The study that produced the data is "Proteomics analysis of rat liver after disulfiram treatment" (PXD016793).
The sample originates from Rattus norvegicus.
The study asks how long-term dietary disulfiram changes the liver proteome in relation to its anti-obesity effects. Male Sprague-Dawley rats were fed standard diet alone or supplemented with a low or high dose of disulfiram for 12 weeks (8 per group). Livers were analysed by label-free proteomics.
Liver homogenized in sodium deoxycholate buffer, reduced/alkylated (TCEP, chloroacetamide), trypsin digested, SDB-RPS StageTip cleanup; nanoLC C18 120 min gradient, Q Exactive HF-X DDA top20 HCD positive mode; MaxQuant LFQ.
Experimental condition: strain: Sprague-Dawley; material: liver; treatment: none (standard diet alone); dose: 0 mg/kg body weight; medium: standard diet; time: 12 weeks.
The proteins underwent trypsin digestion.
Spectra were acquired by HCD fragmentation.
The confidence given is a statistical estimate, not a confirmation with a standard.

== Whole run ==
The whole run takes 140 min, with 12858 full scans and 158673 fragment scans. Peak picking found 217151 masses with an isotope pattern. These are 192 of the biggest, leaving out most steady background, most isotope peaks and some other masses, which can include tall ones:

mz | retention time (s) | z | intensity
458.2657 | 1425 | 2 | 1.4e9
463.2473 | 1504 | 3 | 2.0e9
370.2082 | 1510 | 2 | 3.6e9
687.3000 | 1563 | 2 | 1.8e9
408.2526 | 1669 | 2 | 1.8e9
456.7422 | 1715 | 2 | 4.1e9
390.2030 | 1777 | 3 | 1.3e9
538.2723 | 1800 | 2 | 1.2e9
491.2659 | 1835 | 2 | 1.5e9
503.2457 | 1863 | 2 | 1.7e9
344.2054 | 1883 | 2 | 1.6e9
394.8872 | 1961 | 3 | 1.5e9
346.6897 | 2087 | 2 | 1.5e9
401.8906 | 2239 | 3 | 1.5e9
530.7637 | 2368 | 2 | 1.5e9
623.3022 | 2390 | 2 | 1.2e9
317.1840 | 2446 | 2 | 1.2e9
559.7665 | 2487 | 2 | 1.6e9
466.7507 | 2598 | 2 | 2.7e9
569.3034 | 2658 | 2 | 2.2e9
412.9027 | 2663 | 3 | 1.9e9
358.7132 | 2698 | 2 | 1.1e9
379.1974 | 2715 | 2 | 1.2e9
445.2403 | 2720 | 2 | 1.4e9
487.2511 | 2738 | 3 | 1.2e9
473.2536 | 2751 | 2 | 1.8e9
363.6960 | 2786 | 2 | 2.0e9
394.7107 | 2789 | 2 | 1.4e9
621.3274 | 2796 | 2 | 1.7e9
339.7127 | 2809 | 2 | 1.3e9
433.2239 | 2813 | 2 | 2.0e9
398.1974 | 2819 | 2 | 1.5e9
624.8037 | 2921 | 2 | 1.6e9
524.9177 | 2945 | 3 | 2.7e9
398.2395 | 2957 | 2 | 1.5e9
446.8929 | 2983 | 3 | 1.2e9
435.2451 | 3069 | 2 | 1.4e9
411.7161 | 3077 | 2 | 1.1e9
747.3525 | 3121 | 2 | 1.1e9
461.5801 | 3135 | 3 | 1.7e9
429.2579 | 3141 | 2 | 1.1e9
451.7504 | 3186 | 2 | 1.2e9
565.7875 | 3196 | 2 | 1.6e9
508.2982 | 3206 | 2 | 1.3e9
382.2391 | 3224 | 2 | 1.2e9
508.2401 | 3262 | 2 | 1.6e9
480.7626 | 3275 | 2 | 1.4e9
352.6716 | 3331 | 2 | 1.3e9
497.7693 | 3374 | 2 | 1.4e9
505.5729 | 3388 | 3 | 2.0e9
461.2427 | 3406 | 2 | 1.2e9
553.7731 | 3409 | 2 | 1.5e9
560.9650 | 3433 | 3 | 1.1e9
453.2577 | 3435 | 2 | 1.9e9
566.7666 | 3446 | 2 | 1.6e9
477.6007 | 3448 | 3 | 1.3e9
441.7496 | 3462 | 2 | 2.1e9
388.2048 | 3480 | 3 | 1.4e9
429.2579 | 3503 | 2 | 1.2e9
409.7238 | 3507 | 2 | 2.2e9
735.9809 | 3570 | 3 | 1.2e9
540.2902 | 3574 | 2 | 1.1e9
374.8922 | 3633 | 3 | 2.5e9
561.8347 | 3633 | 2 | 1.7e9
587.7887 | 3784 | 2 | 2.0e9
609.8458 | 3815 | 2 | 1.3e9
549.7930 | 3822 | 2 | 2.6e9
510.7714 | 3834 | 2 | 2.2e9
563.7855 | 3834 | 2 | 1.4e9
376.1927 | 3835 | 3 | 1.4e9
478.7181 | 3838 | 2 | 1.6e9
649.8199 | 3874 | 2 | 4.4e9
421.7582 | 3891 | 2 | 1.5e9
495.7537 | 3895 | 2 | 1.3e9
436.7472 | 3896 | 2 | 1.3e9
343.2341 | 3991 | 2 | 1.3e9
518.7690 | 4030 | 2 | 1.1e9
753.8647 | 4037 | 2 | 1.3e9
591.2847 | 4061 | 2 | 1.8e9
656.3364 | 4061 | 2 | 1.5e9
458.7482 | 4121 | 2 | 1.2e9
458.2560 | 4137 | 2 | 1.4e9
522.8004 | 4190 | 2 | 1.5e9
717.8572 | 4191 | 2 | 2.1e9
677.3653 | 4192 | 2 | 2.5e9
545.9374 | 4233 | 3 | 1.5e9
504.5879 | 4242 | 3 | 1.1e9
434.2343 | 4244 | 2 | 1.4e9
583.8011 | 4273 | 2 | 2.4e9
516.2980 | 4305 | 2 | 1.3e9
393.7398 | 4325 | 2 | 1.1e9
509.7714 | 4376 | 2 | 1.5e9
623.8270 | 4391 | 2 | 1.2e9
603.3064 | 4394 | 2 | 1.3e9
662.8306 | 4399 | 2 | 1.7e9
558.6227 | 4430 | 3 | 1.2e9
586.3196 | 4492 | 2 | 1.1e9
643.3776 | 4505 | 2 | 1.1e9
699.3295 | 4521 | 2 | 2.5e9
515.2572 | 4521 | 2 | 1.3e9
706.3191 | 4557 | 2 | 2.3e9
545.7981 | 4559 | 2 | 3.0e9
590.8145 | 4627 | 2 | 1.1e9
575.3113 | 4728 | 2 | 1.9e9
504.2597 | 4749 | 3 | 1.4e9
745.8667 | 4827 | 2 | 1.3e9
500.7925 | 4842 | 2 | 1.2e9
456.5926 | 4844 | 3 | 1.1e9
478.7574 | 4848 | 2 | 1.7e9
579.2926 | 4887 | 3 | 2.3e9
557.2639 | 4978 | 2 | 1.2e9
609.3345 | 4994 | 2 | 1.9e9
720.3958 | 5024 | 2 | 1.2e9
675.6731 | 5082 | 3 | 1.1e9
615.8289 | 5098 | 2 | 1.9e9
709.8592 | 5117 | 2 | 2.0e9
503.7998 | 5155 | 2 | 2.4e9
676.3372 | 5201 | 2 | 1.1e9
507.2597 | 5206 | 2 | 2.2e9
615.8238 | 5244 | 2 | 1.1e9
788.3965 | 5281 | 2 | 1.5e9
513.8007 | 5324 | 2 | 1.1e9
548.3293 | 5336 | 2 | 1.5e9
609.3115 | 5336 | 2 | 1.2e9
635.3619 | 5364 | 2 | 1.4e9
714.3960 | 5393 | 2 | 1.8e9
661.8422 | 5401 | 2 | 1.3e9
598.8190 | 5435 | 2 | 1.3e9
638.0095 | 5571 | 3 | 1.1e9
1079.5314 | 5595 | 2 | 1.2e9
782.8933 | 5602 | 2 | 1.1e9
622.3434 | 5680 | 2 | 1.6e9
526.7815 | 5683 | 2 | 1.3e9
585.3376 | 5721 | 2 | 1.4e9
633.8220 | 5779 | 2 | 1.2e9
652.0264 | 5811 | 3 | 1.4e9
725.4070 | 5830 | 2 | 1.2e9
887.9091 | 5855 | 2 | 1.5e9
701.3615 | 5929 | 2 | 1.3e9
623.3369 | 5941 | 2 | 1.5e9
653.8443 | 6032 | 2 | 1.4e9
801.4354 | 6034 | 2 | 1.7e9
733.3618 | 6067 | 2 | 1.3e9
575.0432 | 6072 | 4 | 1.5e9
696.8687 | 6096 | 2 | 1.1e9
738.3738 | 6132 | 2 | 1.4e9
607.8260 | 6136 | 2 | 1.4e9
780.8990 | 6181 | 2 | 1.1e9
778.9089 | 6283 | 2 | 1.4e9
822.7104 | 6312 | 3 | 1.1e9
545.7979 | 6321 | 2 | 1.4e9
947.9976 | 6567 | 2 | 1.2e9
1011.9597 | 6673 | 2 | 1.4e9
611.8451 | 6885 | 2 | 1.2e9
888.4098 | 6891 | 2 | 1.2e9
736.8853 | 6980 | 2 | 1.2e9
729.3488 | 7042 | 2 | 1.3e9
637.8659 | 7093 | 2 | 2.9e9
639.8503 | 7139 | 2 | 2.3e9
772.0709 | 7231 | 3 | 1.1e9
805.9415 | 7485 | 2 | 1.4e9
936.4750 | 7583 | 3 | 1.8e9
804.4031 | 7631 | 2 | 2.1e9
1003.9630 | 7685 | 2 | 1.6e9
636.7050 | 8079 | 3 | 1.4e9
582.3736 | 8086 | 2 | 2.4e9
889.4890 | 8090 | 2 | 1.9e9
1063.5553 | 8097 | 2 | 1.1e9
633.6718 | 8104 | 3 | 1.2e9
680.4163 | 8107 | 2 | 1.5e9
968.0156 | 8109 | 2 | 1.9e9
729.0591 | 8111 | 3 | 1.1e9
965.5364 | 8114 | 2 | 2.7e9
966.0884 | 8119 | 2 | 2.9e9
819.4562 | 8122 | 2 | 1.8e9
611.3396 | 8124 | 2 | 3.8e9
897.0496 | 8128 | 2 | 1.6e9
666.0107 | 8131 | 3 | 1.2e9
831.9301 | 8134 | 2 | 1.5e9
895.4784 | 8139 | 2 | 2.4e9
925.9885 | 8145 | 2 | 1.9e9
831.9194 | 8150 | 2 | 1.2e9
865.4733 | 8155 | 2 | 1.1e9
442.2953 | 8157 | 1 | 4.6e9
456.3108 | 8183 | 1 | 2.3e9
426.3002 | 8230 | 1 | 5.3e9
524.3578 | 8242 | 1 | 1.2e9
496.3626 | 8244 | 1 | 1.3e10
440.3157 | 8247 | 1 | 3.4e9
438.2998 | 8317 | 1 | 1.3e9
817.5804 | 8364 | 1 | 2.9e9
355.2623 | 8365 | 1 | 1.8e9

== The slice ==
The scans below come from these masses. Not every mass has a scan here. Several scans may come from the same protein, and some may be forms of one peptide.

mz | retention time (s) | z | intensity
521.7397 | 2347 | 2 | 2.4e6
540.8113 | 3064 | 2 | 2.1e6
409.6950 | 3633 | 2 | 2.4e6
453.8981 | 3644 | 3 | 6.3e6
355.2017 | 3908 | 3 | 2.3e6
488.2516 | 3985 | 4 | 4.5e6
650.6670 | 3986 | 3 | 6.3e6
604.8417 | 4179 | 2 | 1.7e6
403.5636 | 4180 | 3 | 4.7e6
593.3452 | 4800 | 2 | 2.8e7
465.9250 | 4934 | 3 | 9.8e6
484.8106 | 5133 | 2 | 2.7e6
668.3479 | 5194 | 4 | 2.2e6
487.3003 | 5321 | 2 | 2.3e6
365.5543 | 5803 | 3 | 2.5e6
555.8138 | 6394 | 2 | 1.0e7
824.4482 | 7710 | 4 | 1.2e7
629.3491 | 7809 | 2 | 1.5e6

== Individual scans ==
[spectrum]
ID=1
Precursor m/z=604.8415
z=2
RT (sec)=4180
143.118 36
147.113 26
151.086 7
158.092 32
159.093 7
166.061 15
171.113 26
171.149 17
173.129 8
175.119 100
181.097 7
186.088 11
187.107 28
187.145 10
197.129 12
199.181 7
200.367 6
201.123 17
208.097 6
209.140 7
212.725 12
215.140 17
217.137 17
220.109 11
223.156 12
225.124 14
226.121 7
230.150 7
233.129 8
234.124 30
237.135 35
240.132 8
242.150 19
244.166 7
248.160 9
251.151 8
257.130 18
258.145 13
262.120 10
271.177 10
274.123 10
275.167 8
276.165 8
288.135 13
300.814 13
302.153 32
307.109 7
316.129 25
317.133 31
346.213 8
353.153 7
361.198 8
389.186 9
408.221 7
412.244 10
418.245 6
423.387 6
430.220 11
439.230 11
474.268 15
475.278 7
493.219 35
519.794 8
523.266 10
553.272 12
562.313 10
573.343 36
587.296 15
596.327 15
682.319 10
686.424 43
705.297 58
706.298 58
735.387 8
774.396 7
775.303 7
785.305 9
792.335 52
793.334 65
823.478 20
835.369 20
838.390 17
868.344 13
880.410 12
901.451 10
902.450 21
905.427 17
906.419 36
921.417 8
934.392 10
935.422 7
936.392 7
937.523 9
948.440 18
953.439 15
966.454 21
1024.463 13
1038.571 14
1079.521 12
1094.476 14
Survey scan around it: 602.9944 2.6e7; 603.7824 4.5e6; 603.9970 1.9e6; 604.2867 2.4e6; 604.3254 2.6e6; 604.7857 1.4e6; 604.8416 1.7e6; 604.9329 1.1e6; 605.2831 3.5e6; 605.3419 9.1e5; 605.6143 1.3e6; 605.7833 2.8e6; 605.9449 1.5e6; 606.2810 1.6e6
Peaks accounted for: 175.12 is y1; 474.27 is y4; 573.34 is y5; 686.42 is y6; 823.48 is y7; 412.24 is y7^2; 937.52 is y8; 1038.57 is y9; 519.79 is y9^2; 171.11 is b2; 523.27 is b5; 158.09 is y1-NH3; 143.12 is a2; 244.17 is a3; 596.33 is precursor-NH3^2
Proposed sequence: GITNHLVAIDR
ID confidence: confident, 99%
Next best: none in contention
Protein: Macrophage-expressed gene 1 protein (Mpeg1, A0A8I6AL73)
Probable second peptide in the scan: LGMLSPDGTC(+57.02)R, 2+, precursor 603.79. Ions: 302.15 is b3; 493.22 is y4; 705.30 is y6; 792.34 is y7

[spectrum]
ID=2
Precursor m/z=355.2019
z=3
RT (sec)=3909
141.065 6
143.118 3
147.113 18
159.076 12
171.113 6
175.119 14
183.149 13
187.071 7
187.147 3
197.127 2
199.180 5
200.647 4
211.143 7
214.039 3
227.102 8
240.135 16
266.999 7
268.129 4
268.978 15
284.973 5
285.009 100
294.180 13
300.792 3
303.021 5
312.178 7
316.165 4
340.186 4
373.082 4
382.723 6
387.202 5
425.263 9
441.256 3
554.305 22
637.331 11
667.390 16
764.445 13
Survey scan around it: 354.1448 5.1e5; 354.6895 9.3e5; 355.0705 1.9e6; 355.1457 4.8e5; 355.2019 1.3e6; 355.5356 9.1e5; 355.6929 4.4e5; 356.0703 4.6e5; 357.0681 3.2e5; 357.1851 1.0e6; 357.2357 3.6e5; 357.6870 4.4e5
Peaks accounted for: 175.12 is y1; 312.18 is y2; 425.26 is y3; 554.31 is y4; 667.39 is y5; 764.45 is y6; 382.72 is y6^2; 171.11 is b2; 143.12 is a2; 340.19 is int(EPL)
Proposed sequence: LGEPLELHR
ID confidence: confident, 99%
Next best: none in contention
Protein: Macrophage-expressed gene 1 protein (Mpeg1, A0A8I6AL73)

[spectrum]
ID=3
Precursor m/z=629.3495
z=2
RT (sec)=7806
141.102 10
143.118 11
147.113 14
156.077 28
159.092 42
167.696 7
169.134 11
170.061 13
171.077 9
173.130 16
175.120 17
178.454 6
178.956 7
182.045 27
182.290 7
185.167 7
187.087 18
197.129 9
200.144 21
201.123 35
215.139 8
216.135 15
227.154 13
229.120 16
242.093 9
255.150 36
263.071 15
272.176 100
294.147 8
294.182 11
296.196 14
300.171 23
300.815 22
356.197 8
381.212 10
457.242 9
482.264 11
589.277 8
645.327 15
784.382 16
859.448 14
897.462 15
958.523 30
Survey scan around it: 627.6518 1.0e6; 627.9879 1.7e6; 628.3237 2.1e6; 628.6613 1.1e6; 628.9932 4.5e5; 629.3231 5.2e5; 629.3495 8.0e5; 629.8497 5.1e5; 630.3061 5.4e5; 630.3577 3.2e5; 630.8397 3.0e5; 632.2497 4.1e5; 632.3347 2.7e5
Peaks accounted for: 294.18 is y2; 381.21 is y3; 482.26 is y4; 645.33 is y5; 859.45 is y7; 958.52 is y8; 300.17 is b2; 272.18 is a2; 159.09 is imm(W)
Proposed sequence: WIVTLYTSKF
ID confidence: confident, 99%
Next best: none in contention
Protein: Dehydrogenase/reductase SDR family member 1 (Dhrs1, F7F1T8)

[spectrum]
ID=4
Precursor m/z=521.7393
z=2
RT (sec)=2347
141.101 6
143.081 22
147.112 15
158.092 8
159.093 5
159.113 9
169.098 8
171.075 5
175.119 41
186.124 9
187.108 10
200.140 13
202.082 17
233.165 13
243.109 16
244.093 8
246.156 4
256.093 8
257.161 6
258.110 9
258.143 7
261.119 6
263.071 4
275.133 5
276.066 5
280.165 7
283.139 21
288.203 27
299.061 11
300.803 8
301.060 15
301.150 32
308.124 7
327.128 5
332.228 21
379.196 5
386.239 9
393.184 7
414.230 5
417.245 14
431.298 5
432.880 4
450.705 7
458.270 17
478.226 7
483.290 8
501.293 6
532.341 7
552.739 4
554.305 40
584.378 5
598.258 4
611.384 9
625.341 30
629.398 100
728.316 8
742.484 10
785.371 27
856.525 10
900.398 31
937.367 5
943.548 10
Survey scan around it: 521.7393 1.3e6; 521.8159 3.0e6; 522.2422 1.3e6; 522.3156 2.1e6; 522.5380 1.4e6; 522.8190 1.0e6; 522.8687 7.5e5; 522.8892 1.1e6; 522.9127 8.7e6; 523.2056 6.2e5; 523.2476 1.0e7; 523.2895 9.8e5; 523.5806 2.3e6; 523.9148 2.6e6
Peaks accounted for: 175.12 is y1; 288.20 is y2; 417.25 is y3; 554.31 is y4; 625.34 is y5; 785.37 is y6; 900.40 is y7; 450.71 is y7^2; 143.08 is b2; 258.11 is b3; 158.09 is y1-NH3
Proposed sequence: AADC(+57.02)AHELR
ID confidence: confident, 99%
Next best: none in contention
Protein: Dehydrogenase/reductase SDR family member 1 (Dhrs1, F7F1T8)

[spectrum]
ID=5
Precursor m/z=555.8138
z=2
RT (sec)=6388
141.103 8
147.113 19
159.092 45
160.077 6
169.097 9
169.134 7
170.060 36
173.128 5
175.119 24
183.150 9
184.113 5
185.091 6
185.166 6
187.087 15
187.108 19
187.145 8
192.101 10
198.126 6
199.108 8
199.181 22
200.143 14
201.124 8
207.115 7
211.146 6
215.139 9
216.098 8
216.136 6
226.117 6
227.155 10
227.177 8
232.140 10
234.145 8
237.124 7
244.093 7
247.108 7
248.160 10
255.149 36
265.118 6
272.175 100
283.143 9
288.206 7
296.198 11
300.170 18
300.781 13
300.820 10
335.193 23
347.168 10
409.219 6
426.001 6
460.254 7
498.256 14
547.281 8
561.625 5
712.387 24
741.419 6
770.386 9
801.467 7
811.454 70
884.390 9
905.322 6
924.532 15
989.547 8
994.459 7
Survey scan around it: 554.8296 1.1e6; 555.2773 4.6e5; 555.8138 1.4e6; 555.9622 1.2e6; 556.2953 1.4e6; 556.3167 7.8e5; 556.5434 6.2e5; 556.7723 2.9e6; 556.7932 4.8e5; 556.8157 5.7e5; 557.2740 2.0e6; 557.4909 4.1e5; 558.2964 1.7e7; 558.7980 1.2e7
Compared with scan 3, this peptide measures about 147.07 Da lighter. Shared peaks include scan 3's b2. Shifted by that mass: scan 3's y2 to 147.11 (y1 here), y3 to 234.15 (y2 here), y4 to 335.19 (y3 here), y5 to 498.26 (y4 here), y7 to 712.39 (y6 here).
Peaks accounted for: 147.11 is y1; 234.15 is y2; 335.19 is y3; 498.26 is y4; 712.39 is y6; 811.45 is y7; 924.53 is y8; 300.17 is b2; 216.14 is y2-H2O; 272.18 is a2; 173.13 is int(VT-CO); 187.15 is int(TL-CO); 201.12 is int(VT); 215.14 is int(TL); 237.12 is int(YT-CO); 247.11 is int(YT-H2O); 265.12 is int(YT); 159.09 is imm(W)
Proposed sequence: WIVTLYTSK
ID confidence: confident, 99%
Next best: none in contention
Protein: Dehydrogenase/reductase SDR family member 1 (Dhrs1, F7F1T8)

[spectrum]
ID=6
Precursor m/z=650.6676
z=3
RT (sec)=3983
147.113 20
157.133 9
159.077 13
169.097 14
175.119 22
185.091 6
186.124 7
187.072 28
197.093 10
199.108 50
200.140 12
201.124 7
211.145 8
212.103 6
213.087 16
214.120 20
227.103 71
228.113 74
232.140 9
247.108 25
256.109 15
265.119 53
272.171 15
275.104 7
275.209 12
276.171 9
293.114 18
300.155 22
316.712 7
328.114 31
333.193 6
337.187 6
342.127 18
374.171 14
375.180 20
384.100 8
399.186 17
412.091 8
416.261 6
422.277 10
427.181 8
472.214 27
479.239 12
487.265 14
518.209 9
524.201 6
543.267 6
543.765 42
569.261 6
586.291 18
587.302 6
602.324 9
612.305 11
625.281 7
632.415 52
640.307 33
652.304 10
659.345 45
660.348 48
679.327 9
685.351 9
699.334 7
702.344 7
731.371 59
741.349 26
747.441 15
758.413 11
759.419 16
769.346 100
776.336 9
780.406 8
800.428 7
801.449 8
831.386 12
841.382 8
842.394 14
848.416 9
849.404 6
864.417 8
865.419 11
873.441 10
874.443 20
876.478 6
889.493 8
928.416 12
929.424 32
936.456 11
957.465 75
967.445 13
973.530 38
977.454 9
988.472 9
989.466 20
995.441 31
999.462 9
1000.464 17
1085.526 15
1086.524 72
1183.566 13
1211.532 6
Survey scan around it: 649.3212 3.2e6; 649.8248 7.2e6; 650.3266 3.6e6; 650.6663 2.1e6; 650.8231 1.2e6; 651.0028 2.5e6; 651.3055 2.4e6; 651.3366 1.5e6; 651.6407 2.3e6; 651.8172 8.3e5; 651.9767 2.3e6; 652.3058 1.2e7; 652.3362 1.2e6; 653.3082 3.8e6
Peaks accounted for: 147.11 is y1; 275.21 is y2; 422.28 is y3; 632.42 is y5; 316.71 is y5^2; 747.44 is y6; 876.48 is y7; 973.53 is y8; 487.27 is y8^2; 293.11 is b2; 849.40 is b7; 977.45 is b8; 275.10 is b2-H2O; 374.17 is b3-H2O; 702.34 is b6-H2O; 831.39 is b7-H2O; 265.12 is a2
Proposed sequence: EYVAKEEQPEDPLFKK
ID confidence: confident, 99%
Next best: none in contention
Protein: Dehydrogenase/reductase SDR family member 1 (Dhrs1, F7F1T8)
Probable second peptide in the scan: VNPDDVGGEALGR, 2+, precursor 649.82. Ions: 175.12 is y1; 214.12 is b2; 232.14 is y2; 416.26 is y4; 602.32 is y6; 659.35 is y7; 758.41 is y8; 873.44 is y9; 988.47 is y10; 1085.53 is y11

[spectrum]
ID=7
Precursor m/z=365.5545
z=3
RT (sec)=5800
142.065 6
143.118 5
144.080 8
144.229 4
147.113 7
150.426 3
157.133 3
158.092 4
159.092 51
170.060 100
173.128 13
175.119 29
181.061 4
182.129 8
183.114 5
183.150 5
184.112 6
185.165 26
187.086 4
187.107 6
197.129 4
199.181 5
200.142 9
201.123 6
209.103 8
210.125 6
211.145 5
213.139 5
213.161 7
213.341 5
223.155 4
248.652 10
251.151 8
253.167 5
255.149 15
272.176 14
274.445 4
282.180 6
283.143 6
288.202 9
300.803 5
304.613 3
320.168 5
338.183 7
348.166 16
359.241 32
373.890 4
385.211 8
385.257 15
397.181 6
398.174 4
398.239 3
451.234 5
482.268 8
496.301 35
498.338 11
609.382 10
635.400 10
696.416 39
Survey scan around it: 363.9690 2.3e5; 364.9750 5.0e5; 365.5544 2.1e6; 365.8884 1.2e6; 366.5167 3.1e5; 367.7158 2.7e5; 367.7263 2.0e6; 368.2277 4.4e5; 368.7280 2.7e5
Peaks accounted for: 175.12 is y1; 288.20 is y2; 359.24 is y3; 496.30 is y4; 248.65 is y4^2; 609.38 is y5; 696.42 is y6; 398.24 is y7^2; 158.09 is y1-NH3; 272.18 is a2; 338.18 is int(SIH); 159.09 is imm(W)
Proposed sequence: WLVSIHAIR
ID confidence: confident, 99%
Next best: none in contention
Protein: Protein phosphatase 1F (Ppm1f, Q9WVR7)

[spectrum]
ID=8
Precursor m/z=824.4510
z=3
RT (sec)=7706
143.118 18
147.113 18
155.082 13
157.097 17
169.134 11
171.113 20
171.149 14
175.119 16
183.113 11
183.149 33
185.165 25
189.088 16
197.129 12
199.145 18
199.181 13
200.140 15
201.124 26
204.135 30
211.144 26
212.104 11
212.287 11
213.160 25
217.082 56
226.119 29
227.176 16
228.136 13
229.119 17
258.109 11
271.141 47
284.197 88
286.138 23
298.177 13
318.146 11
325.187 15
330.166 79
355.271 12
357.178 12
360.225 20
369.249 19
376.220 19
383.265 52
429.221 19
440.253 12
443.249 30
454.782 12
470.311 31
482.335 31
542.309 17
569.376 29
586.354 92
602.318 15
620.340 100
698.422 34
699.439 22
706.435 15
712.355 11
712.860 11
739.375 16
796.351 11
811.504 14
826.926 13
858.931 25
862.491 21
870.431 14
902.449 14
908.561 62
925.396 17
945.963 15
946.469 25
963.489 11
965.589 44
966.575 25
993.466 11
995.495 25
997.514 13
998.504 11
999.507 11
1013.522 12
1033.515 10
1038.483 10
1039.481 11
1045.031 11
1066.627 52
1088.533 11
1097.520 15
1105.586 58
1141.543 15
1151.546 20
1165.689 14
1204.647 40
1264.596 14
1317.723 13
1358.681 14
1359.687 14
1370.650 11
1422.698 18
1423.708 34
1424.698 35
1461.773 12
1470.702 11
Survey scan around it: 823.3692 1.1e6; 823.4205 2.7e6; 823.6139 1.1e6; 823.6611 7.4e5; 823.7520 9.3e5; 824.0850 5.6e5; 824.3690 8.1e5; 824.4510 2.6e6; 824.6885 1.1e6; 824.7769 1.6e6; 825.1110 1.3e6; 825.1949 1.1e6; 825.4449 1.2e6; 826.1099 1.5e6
Peaks accounted for: 147.11 is y1; 204.14 is y2; 360.23 is y4; 620.34 is y6; 858.93 is y16^2; 902.45 is y17^2; 945.96 is y18^2; 995.50 is y19^2; 1045.03 is y20^2; 171.11 is b2; 284.20 is b3; 383.27 is b4; 482.34 is b5; 963.49 is y9-NH3; 826.93 is y16-CH4SO^2; 143.12 is a2; 355.27 is a4; 212.10 is int(PGG); 228.14 is int(GGL); 318.15 is int(PYG); 325.19 is int(PGGL); 946.47 is y18^2 iso1
Proposed sequence: GLIVVVSSPGGLQHM(+15.99)FNVPYGVGK
ID confidence: fairly confident, 85%
Next best: another sequence or form [doubtful, 15%]
Protein: Dehydrogenase/reductase SDR family member 1 (Dhrs1, F7F1T8)

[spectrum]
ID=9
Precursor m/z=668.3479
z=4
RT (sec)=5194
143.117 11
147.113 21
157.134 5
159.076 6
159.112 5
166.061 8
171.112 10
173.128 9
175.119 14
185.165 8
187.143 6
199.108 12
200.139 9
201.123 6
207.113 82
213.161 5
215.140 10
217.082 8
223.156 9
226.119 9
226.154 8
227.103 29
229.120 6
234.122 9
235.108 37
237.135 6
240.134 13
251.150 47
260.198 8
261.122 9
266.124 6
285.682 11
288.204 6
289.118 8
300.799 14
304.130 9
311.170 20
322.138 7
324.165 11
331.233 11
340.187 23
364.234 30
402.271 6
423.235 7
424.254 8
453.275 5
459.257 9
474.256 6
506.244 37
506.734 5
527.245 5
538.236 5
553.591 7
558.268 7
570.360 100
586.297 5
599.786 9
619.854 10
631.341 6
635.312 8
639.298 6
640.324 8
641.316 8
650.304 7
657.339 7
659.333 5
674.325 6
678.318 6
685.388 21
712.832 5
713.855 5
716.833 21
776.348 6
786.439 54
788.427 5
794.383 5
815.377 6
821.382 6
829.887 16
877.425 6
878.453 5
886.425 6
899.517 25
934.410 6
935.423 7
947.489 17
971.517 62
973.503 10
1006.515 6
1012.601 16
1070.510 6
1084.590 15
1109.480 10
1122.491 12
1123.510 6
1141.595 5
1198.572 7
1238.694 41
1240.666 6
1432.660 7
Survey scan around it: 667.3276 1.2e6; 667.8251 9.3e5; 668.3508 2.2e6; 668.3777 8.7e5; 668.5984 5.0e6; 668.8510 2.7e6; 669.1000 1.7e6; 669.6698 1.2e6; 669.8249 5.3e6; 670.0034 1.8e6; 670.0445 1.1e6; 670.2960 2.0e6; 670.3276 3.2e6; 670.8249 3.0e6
Peaks accounted for: 147.11 is y1; 260.20 is y2; 331.23 is y3; 402.27 is y4; 570.36 is y6; 285.68 is y6^2; 685.39 is y7; 786.44 is y8; 899.52 is y9; 1012.60 is y10; 1238.69 is y12; 619.85 is y12^2; 235.11 is b2; 322.14 is b3; 558.27 is b5; 657.34 is b6; 794.38 is b7; 1432.66 is b13; 716.83 is b13^2; 829.89 is b15^2; 553.59 is b15^3; 886.43 is b16^2; 304.13 is b3-H2O; 877.43 is b8-H2O; 821.38 is b15-NH3^2; 207.11 is a2; 159.08 is int(AS); 187.14 is int(LT-CO); 199.11 is int(PE-CO); 215.14 is int(LT); 217.08 is int(TD); 226.12 is int(QP); 227.10 is int(PE); 237.14 is int(VH); 240.13 is int(PAA); 266.12 is int(HQ); 311.17 is int(PAAA); 324.17 is int(SVH); 340.19 is int(PEL); 423.24 is int(SVHV); 424.25 is int(PAAAL)
Proposed sequence: YASVHVHTNASHQPELLTDPAAALK
ID confidence: confident, 99%
Next best: none in contention
Protein: Protein phosphatase 1F (Ppm1f, Q9WVR7)

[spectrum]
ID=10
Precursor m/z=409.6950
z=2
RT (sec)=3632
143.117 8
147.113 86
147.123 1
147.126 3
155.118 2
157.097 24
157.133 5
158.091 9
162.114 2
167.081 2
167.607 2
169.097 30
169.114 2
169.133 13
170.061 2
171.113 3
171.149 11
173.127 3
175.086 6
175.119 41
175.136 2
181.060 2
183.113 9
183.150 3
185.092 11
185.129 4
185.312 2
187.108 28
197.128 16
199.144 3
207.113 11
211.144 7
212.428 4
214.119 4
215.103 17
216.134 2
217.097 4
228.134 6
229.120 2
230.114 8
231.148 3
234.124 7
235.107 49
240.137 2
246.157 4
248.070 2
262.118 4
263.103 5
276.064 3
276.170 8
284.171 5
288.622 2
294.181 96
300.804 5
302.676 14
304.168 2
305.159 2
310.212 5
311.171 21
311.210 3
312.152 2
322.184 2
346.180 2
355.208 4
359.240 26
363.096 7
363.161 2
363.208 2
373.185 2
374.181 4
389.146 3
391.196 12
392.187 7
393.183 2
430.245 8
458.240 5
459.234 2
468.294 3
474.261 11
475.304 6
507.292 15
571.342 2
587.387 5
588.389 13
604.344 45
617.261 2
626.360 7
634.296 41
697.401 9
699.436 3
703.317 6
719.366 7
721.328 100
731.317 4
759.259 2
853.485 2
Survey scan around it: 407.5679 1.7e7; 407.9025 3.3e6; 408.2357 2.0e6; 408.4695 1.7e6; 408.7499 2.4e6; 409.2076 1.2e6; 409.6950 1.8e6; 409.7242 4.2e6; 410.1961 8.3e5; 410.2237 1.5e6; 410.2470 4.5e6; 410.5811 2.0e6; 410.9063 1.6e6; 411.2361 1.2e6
Peaks accounted for: 175.12 is y1; 246.16 is y2; 359.24 is y3; 634.30 is y5; 721.33 is y6; 185.09 is b2; 158.09 is y1-NH3; 703.32 is y6-H2O; 167.08 is b2-H2O; 157.10 is a2; 363.10 is int(SC(+57.02)D); 389.15 is int(C(+57.02)DL)
Proposed sequence: PSC(+57.02)DLAR
ID confidence: confident, 99%
Next best: none in contention
Protein: Dehydrogenase/reductase SDR family member 1 (Dhrs1, F7F1T8)

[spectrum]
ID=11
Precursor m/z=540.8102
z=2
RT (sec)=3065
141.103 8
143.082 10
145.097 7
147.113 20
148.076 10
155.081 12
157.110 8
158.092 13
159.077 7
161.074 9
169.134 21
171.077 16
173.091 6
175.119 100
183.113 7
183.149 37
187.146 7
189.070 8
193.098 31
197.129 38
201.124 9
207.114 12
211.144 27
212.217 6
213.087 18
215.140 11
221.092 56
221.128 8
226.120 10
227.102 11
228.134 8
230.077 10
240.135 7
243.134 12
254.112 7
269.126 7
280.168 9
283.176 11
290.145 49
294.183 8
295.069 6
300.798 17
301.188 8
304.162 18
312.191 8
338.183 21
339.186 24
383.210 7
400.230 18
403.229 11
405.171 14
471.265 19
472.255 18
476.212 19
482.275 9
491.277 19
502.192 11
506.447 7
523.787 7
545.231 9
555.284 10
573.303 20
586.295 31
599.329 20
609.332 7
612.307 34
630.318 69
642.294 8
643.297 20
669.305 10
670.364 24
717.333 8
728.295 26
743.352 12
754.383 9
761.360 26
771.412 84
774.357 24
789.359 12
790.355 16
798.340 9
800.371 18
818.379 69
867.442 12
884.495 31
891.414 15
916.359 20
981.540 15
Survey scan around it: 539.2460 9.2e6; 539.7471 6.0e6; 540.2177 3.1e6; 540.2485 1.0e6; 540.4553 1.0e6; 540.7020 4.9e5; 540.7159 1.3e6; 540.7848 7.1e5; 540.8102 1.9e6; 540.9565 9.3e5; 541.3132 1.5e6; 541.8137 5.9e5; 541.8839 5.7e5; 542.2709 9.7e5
Peaks accounted for: 175.12 is y1; 400.23 is y3; 471.27 is y4; 599.33 is y5; 670.36 is y6; 771.41 is y7; 884.50 is y8; 981.54 is y9; 491.28 is y9^2; 197.13 is b2; 157.11 is y1-H2O; 158.09 is y1-NH3; 754.38 is y7-NH3; 482.28 is y9-H2O^2; 169.13 is a2; 294.18 is int(PLT-H2O); 312.19 is int(PLT)
Proposed sequence: VPLTAQAPQR
ID confidence: confident, 99%
Next best: none in contention
Protein: Protein phosphatase 1F (Ppm1f, Q9WVR7)

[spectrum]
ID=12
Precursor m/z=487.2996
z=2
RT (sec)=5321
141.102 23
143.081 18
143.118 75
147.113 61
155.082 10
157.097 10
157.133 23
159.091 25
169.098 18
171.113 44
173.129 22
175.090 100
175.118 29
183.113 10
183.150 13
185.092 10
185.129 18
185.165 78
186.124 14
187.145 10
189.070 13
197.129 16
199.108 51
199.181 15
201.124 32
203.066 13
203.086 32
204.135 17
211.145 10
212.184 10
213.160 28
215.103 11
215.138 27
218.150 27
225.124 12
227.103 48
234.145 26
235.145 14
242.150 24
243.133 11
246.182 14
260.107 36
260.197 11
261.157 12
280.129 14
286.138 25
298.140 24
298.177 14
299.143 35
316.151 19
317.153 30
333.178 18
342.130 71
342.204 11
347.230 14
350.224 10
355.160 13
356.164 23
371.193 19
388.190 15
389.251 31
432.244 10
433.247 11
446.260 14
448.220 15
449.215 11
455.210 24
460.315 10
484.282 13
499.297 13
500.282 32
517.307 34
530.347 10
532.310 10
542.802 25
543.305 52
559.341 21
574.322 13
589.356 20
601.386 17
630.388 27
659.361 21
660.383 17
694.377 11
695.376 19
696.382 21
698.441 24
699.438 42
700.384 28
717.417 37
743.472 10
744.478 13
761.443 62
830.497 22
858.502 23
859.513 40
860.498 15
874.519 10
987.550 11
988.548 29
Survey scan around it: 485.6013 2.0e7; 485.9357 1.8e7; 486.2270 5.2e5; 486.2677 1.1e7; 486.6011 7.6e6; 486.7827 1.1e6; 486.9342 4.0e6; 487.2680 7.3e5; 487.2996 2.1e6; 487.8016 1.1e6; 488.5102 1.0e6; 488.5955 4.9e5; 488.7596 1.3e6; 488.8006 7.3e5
Peaks accounted for: 147.11 is y1; 218.15 is y2; 333.18 is y3; 446.26 is y4; 559.34 is y5; 660.38 is y6; 761.44 is y7; 874.52 is y8; 213.16 is b2; 201.12 is y2-NH3; 316.15 is y3-NH3; 185.17 is a2
Proposed sequence: VLTTLLDAK
ID confidence: confident, 99%
Next best: none in contention
Protein: Protein phosphatase 1F (Ppm1f, Q9WVR7)
Probable second peptide in the scan: AALQELLSK, 2+, precursor 486.79. Ions: 143.08 is b2; 234.15 is y2; 347.23 is y3; 460.32 is y4; 589.36 is y5; 717.42 is y6; 830.50 is y7

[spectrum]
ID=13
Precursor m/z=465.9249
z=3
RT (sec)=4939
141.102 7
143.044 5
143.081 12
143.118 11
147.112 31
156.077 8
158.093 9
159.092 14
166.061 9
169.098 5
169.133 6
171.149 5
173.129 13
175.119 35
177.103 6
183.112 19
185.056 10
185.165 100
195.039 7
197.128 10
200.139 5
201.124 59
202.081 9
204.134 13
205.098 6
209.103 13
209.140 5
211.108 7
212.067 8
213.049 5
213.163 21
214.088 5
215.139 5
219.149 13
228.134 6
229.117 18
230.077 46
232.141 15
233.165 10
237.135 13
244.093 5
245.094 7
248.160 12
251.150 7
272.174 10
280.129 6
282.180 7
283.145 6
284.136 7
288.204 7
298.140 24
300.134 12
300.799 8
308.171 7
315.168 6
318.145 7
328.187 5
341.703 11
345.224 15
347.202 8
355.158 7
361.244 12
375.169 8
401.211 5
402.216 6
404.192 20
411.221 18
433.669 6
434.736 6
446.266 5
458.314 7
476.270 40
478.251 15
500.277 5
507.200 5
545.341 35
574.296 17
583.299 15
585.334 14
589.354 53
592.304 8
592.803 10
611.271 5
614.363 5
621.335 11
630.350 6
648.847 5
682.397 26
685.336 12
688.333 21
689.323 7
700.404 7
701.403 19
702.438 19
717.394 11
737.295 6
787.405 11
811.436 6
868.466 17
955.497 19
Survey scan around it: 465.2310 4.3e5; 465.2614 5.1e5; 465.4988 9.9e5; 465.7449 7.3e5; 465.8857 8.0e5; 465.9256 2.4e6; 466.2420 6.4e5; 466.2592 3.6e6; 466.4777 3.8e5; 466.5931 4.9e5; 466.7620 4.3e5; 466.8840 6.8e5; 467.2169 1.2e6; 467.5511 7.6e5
Peaks accounted for: 175.12 is y1; 288.20 is y2; 682.40 is y5; 341.70 is y5^2; 811.44 is y6; 585.33 is b5; 158.09 is y1-NH3
Proposed sequence: KIDVEEKHELR
ID confidence: tentative, 45%
Next best: M(+15.99)AVYLGMLRLGR [doubtful, 5%]; another sequence or form [tentative, 50%]
Different peptides fit this precursor.
Protein: Cysteine and serine rich nuclear protein 3 (Csrnp3, A0ABK0KX97), if the peptide is right

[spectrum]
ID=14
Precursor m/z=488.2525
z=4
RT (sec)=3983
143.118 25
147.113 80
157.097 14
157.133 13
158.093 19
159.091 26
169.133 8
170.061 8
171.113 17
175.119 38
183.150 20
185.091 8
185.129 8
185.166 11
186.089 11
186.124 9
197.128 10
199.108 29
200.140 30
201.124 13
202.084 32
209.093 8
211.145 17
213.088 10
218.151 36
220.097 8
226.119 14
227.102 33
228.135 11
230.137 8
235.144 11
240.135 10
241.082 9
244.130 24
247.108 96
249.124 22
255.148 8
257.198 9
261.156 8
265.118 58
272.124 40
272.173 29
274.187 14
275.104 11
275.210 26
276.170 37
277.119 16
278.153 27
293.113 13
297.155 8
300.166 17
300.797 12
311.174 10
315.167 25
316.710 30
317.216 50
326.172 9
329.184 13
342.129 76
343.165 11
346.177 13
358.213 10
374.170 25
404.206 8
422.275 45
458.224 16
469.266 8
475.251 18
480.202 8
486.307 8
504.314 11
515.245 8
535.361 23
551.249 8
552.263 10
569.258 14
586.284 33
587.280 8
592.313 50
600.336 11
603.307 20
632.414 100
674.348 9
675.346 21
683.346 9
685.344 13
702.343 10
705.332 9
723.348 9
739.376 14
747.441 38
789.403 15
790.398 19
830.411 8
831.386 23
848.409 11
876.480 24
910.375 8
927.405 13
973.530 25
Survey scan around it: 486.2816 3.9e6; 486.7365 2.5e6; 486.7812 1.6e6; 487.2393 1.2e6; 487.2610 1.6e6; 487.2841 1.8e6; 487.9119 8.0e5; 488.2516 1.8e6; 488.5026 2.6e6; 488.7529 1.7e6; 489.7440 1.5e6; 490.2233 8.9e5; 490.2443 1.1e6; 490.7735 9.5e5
Same neutral mass as scan 6, in a different charge state and at about the same time. Recurring here: that scan's y1, y2, y3, y5, y5^2, y6, y7 and y8.
Peaks accounted for: 147.11 is y1; 275.21 is y2; 422.28 is y3; 535.36 is y4; 632.41 is y5; 316.71 is y5^2; 747.44 is y6; 876.48 is y7; 973.53 is y8; 293.11 is b2; 257.20 is y2-H2O; 275.10 is b2-H2O; 374.17 is b3-H2O; 702.34 is b6-H2O; 831.39 is b7-H2O; 265.12 is a2; 311.17 is int(AKE-H2O); 326.17 is int(DPL); 329.18 is int(AKE); 342.13 is int(PED); 358.21 is int(PLF); 458.22 is int(AKEE); 486.31 is int(PLFK); 515.25 is int(KEEQ); 552.26 is int(PEDPL)
Proposed sequence: EYVAKEEQPEDPLFKK
ID confidence: confident, 99%
Next best: none in contention
Protein: Dehydrogenase/reductase SDR family member 1 (Dhrs1, F7F1T8)

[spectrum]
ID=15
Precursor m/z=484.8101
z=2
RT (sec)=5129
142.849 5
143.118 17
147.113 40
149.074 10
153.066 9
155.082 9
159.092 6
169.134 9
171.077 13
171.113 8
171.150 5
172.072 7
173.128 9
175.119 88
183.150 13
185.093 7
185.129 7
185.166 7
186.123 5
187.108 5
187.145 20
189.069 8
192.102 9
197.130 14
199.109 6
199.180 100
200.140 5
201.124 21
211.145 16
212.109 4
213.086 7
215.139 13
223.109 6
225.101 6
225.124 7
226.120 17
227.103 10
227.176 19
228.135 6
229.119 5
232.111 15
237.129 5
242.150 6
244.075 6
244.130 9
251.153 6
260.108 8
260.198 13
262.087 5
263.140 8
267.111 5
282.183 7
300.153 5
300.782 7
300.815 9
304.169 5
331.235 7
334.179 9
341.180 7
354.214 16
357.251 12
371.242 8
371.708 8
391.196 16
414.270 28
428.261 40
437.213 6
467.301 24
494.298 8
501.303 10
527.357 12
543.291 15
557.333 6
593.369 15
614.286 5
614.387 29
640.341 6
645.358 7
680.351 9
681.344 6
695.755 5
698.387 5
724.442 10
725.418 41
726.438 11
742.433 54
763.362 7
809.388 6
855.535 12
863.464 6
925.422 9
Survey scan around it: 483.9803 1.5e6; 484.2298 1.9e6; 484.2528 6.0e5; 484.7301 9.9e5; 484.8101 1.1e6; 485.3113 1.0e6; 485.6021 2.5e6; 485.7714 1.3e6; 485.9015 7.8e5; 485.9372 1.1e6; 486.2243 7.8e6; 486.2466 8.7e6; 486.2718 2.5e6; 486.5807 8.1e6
Peaks accounted for: 147.11 is y1; 260.20 is y2; 357.25 is y3; 414.27 is y4; 527.36 is y5; 614.39 is y6; 742.43 is y7; 855.54 is y8; 428.26 is y8^2; 227.18 is b2; 724.44 is y7-H2O; 725.42 is y7-NH3; 199.18 is a2
Proposed sequence: LIQSLGPLK
ID confidence: confident, 99%
Next best: none in contention
Protein: inositol-1,4-bisphosphate 1-phosphatase (Inpp1, A0ABK0LV86)
Probable second peptide in the scan: KTVTAM(+15.99)DVVYALK, 3+, precursor 485.61. Ions: 331.24 is y3; 494.30 is y4; 501.30 is b5; 593.37 is y5; 763.36 is b7

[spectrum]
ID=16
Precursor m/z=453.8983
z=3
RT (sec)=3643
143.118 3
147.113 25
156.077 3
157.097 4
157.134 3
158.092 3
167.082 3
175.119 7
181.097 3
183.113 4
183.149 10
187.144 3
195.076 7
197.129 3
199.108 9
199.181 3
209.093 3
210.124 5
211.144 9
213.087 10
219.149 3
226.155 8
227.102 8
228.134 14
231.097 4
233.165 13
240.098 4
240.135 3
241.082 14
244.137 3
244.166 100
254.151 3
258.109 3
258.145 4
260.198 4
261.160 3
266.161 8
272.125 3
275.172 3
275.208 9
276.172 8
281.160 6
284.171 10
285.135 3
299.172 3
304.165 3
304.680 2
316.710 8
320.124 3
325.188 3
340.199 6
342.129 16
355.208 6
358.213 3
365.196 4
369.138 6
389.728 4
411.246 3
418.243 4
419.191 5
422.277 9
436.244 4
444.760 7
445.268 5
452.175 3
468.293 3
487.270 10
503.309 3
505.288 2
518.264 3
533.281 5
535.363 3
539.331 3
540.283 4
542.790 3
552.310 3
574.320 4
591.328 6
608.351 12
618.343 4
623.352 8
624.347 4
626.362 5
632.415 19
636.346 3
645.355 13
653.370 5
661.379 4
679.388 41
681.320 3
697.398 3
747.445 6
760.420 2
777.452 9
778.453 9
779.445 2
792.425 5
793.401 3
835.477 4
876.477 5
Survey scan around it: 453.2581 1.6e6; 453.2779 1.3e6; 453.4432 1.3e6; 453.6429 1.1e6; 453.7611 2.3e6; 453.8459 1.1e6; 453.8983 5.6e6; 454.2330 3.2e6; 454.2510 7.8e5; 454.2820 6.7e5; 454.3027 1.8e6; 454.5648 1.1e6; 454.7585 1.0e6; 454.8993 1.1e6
Against scan 14, this peptide measures about 590.31 Da lighter. Shared peaks include that scan's y1, y2, y3, y4, y5, y5^2, y6 and y7.
Peaks accounted for: 147.11 is y1; 275.21 is y2; 422.28 is y3; 535.36 is y4; 632.42 is y5; 316.71 is y5^2; 747.45 is y6; 876.48 is y7; 487.27 is y8^2; 542.79 is y9-NH3^2; 241.08 is b2-H2O; 369.14 is b3-H2O; 231.10 is a2
Proposed sequence: EEQPEDPLFKK
ID confidence: confident, 99%
Next best: none in contention
Protein: Dehydrogenase/reductase SDR family member 1 (Dhrs1, F7F1T8)

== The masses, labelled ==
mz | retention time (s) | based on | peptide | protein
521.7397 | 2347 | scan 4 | AADC(+57.02)AHELR | Dhrs1
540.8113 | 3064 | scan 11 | VPLTAQAPQR | Ppm1f
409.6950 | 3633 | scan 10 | PSC(+57.02)DLAR | Dhrs1
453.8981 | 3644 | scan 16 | EEQPEDPLFKK | Dhrs1
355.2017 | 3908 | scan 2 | LGEPLELHR | Mpeg1
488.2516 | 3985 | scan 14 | EYVAKEEQPEDPLFKK | Dhrs1
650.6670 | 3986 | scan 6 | EYVAKEEQPEDPLFKK | Dhrs1
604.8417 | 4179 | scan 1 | GITNHLVAIDR | Mpeg1
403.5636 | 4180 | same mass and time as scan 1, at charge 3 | GITNHLVAIDR | Mpeg1
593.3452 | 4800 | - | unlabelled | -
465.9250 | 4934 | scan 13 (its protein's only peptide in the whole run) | KIDVEEKHELR (only a guess) | Csrnp3, if the peptide is right (rests on one peptide)
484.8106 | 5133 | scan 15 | LIQSLGPLK | Inpp1
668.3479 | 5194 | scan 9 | YASVHVHTNASHQPELLTDPAAALK | Ppm1f
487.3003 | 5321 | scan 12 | VLTTLLDAK | Ppm1f
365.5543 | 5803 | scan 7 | WLVSIHAIR | Ppm1f
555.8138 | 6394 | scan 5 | WIVTLYTSK | Dhrs1
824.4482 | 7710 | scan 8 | GLIVVVSSPGGLQHM(+15.99)FNVPYGVGK | Dhrs1
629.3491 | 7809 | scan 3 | WIVTLYTSKF | Dhrs1

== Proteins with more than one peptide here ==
- Scans 1 and 2: 2 peptides of Macrophage-expressed gene 1 protein (Mpeg1, A0A8I6AL73). These scans cover residues 302-312 and 636-644 of its 721 residues.
- Scans 3, 4, 5, 6, 8, 10, 14 and 16: 7 peptides of Dehydrogenase/reductase SDR family member 1 (Dhrs1, F7F1T8). These scans cover residues 144-167, 174-182, 203-218, 254-260 and 304-313 of its 313 residues.
- Scans 7, 9, 11 and 12: 4 peptides of Protein phosphatase 1F (Ppm1f, Q9WVR7). These scans cover residues 111-119, 140-149, 151-159 and 204-228 of its 450 residues.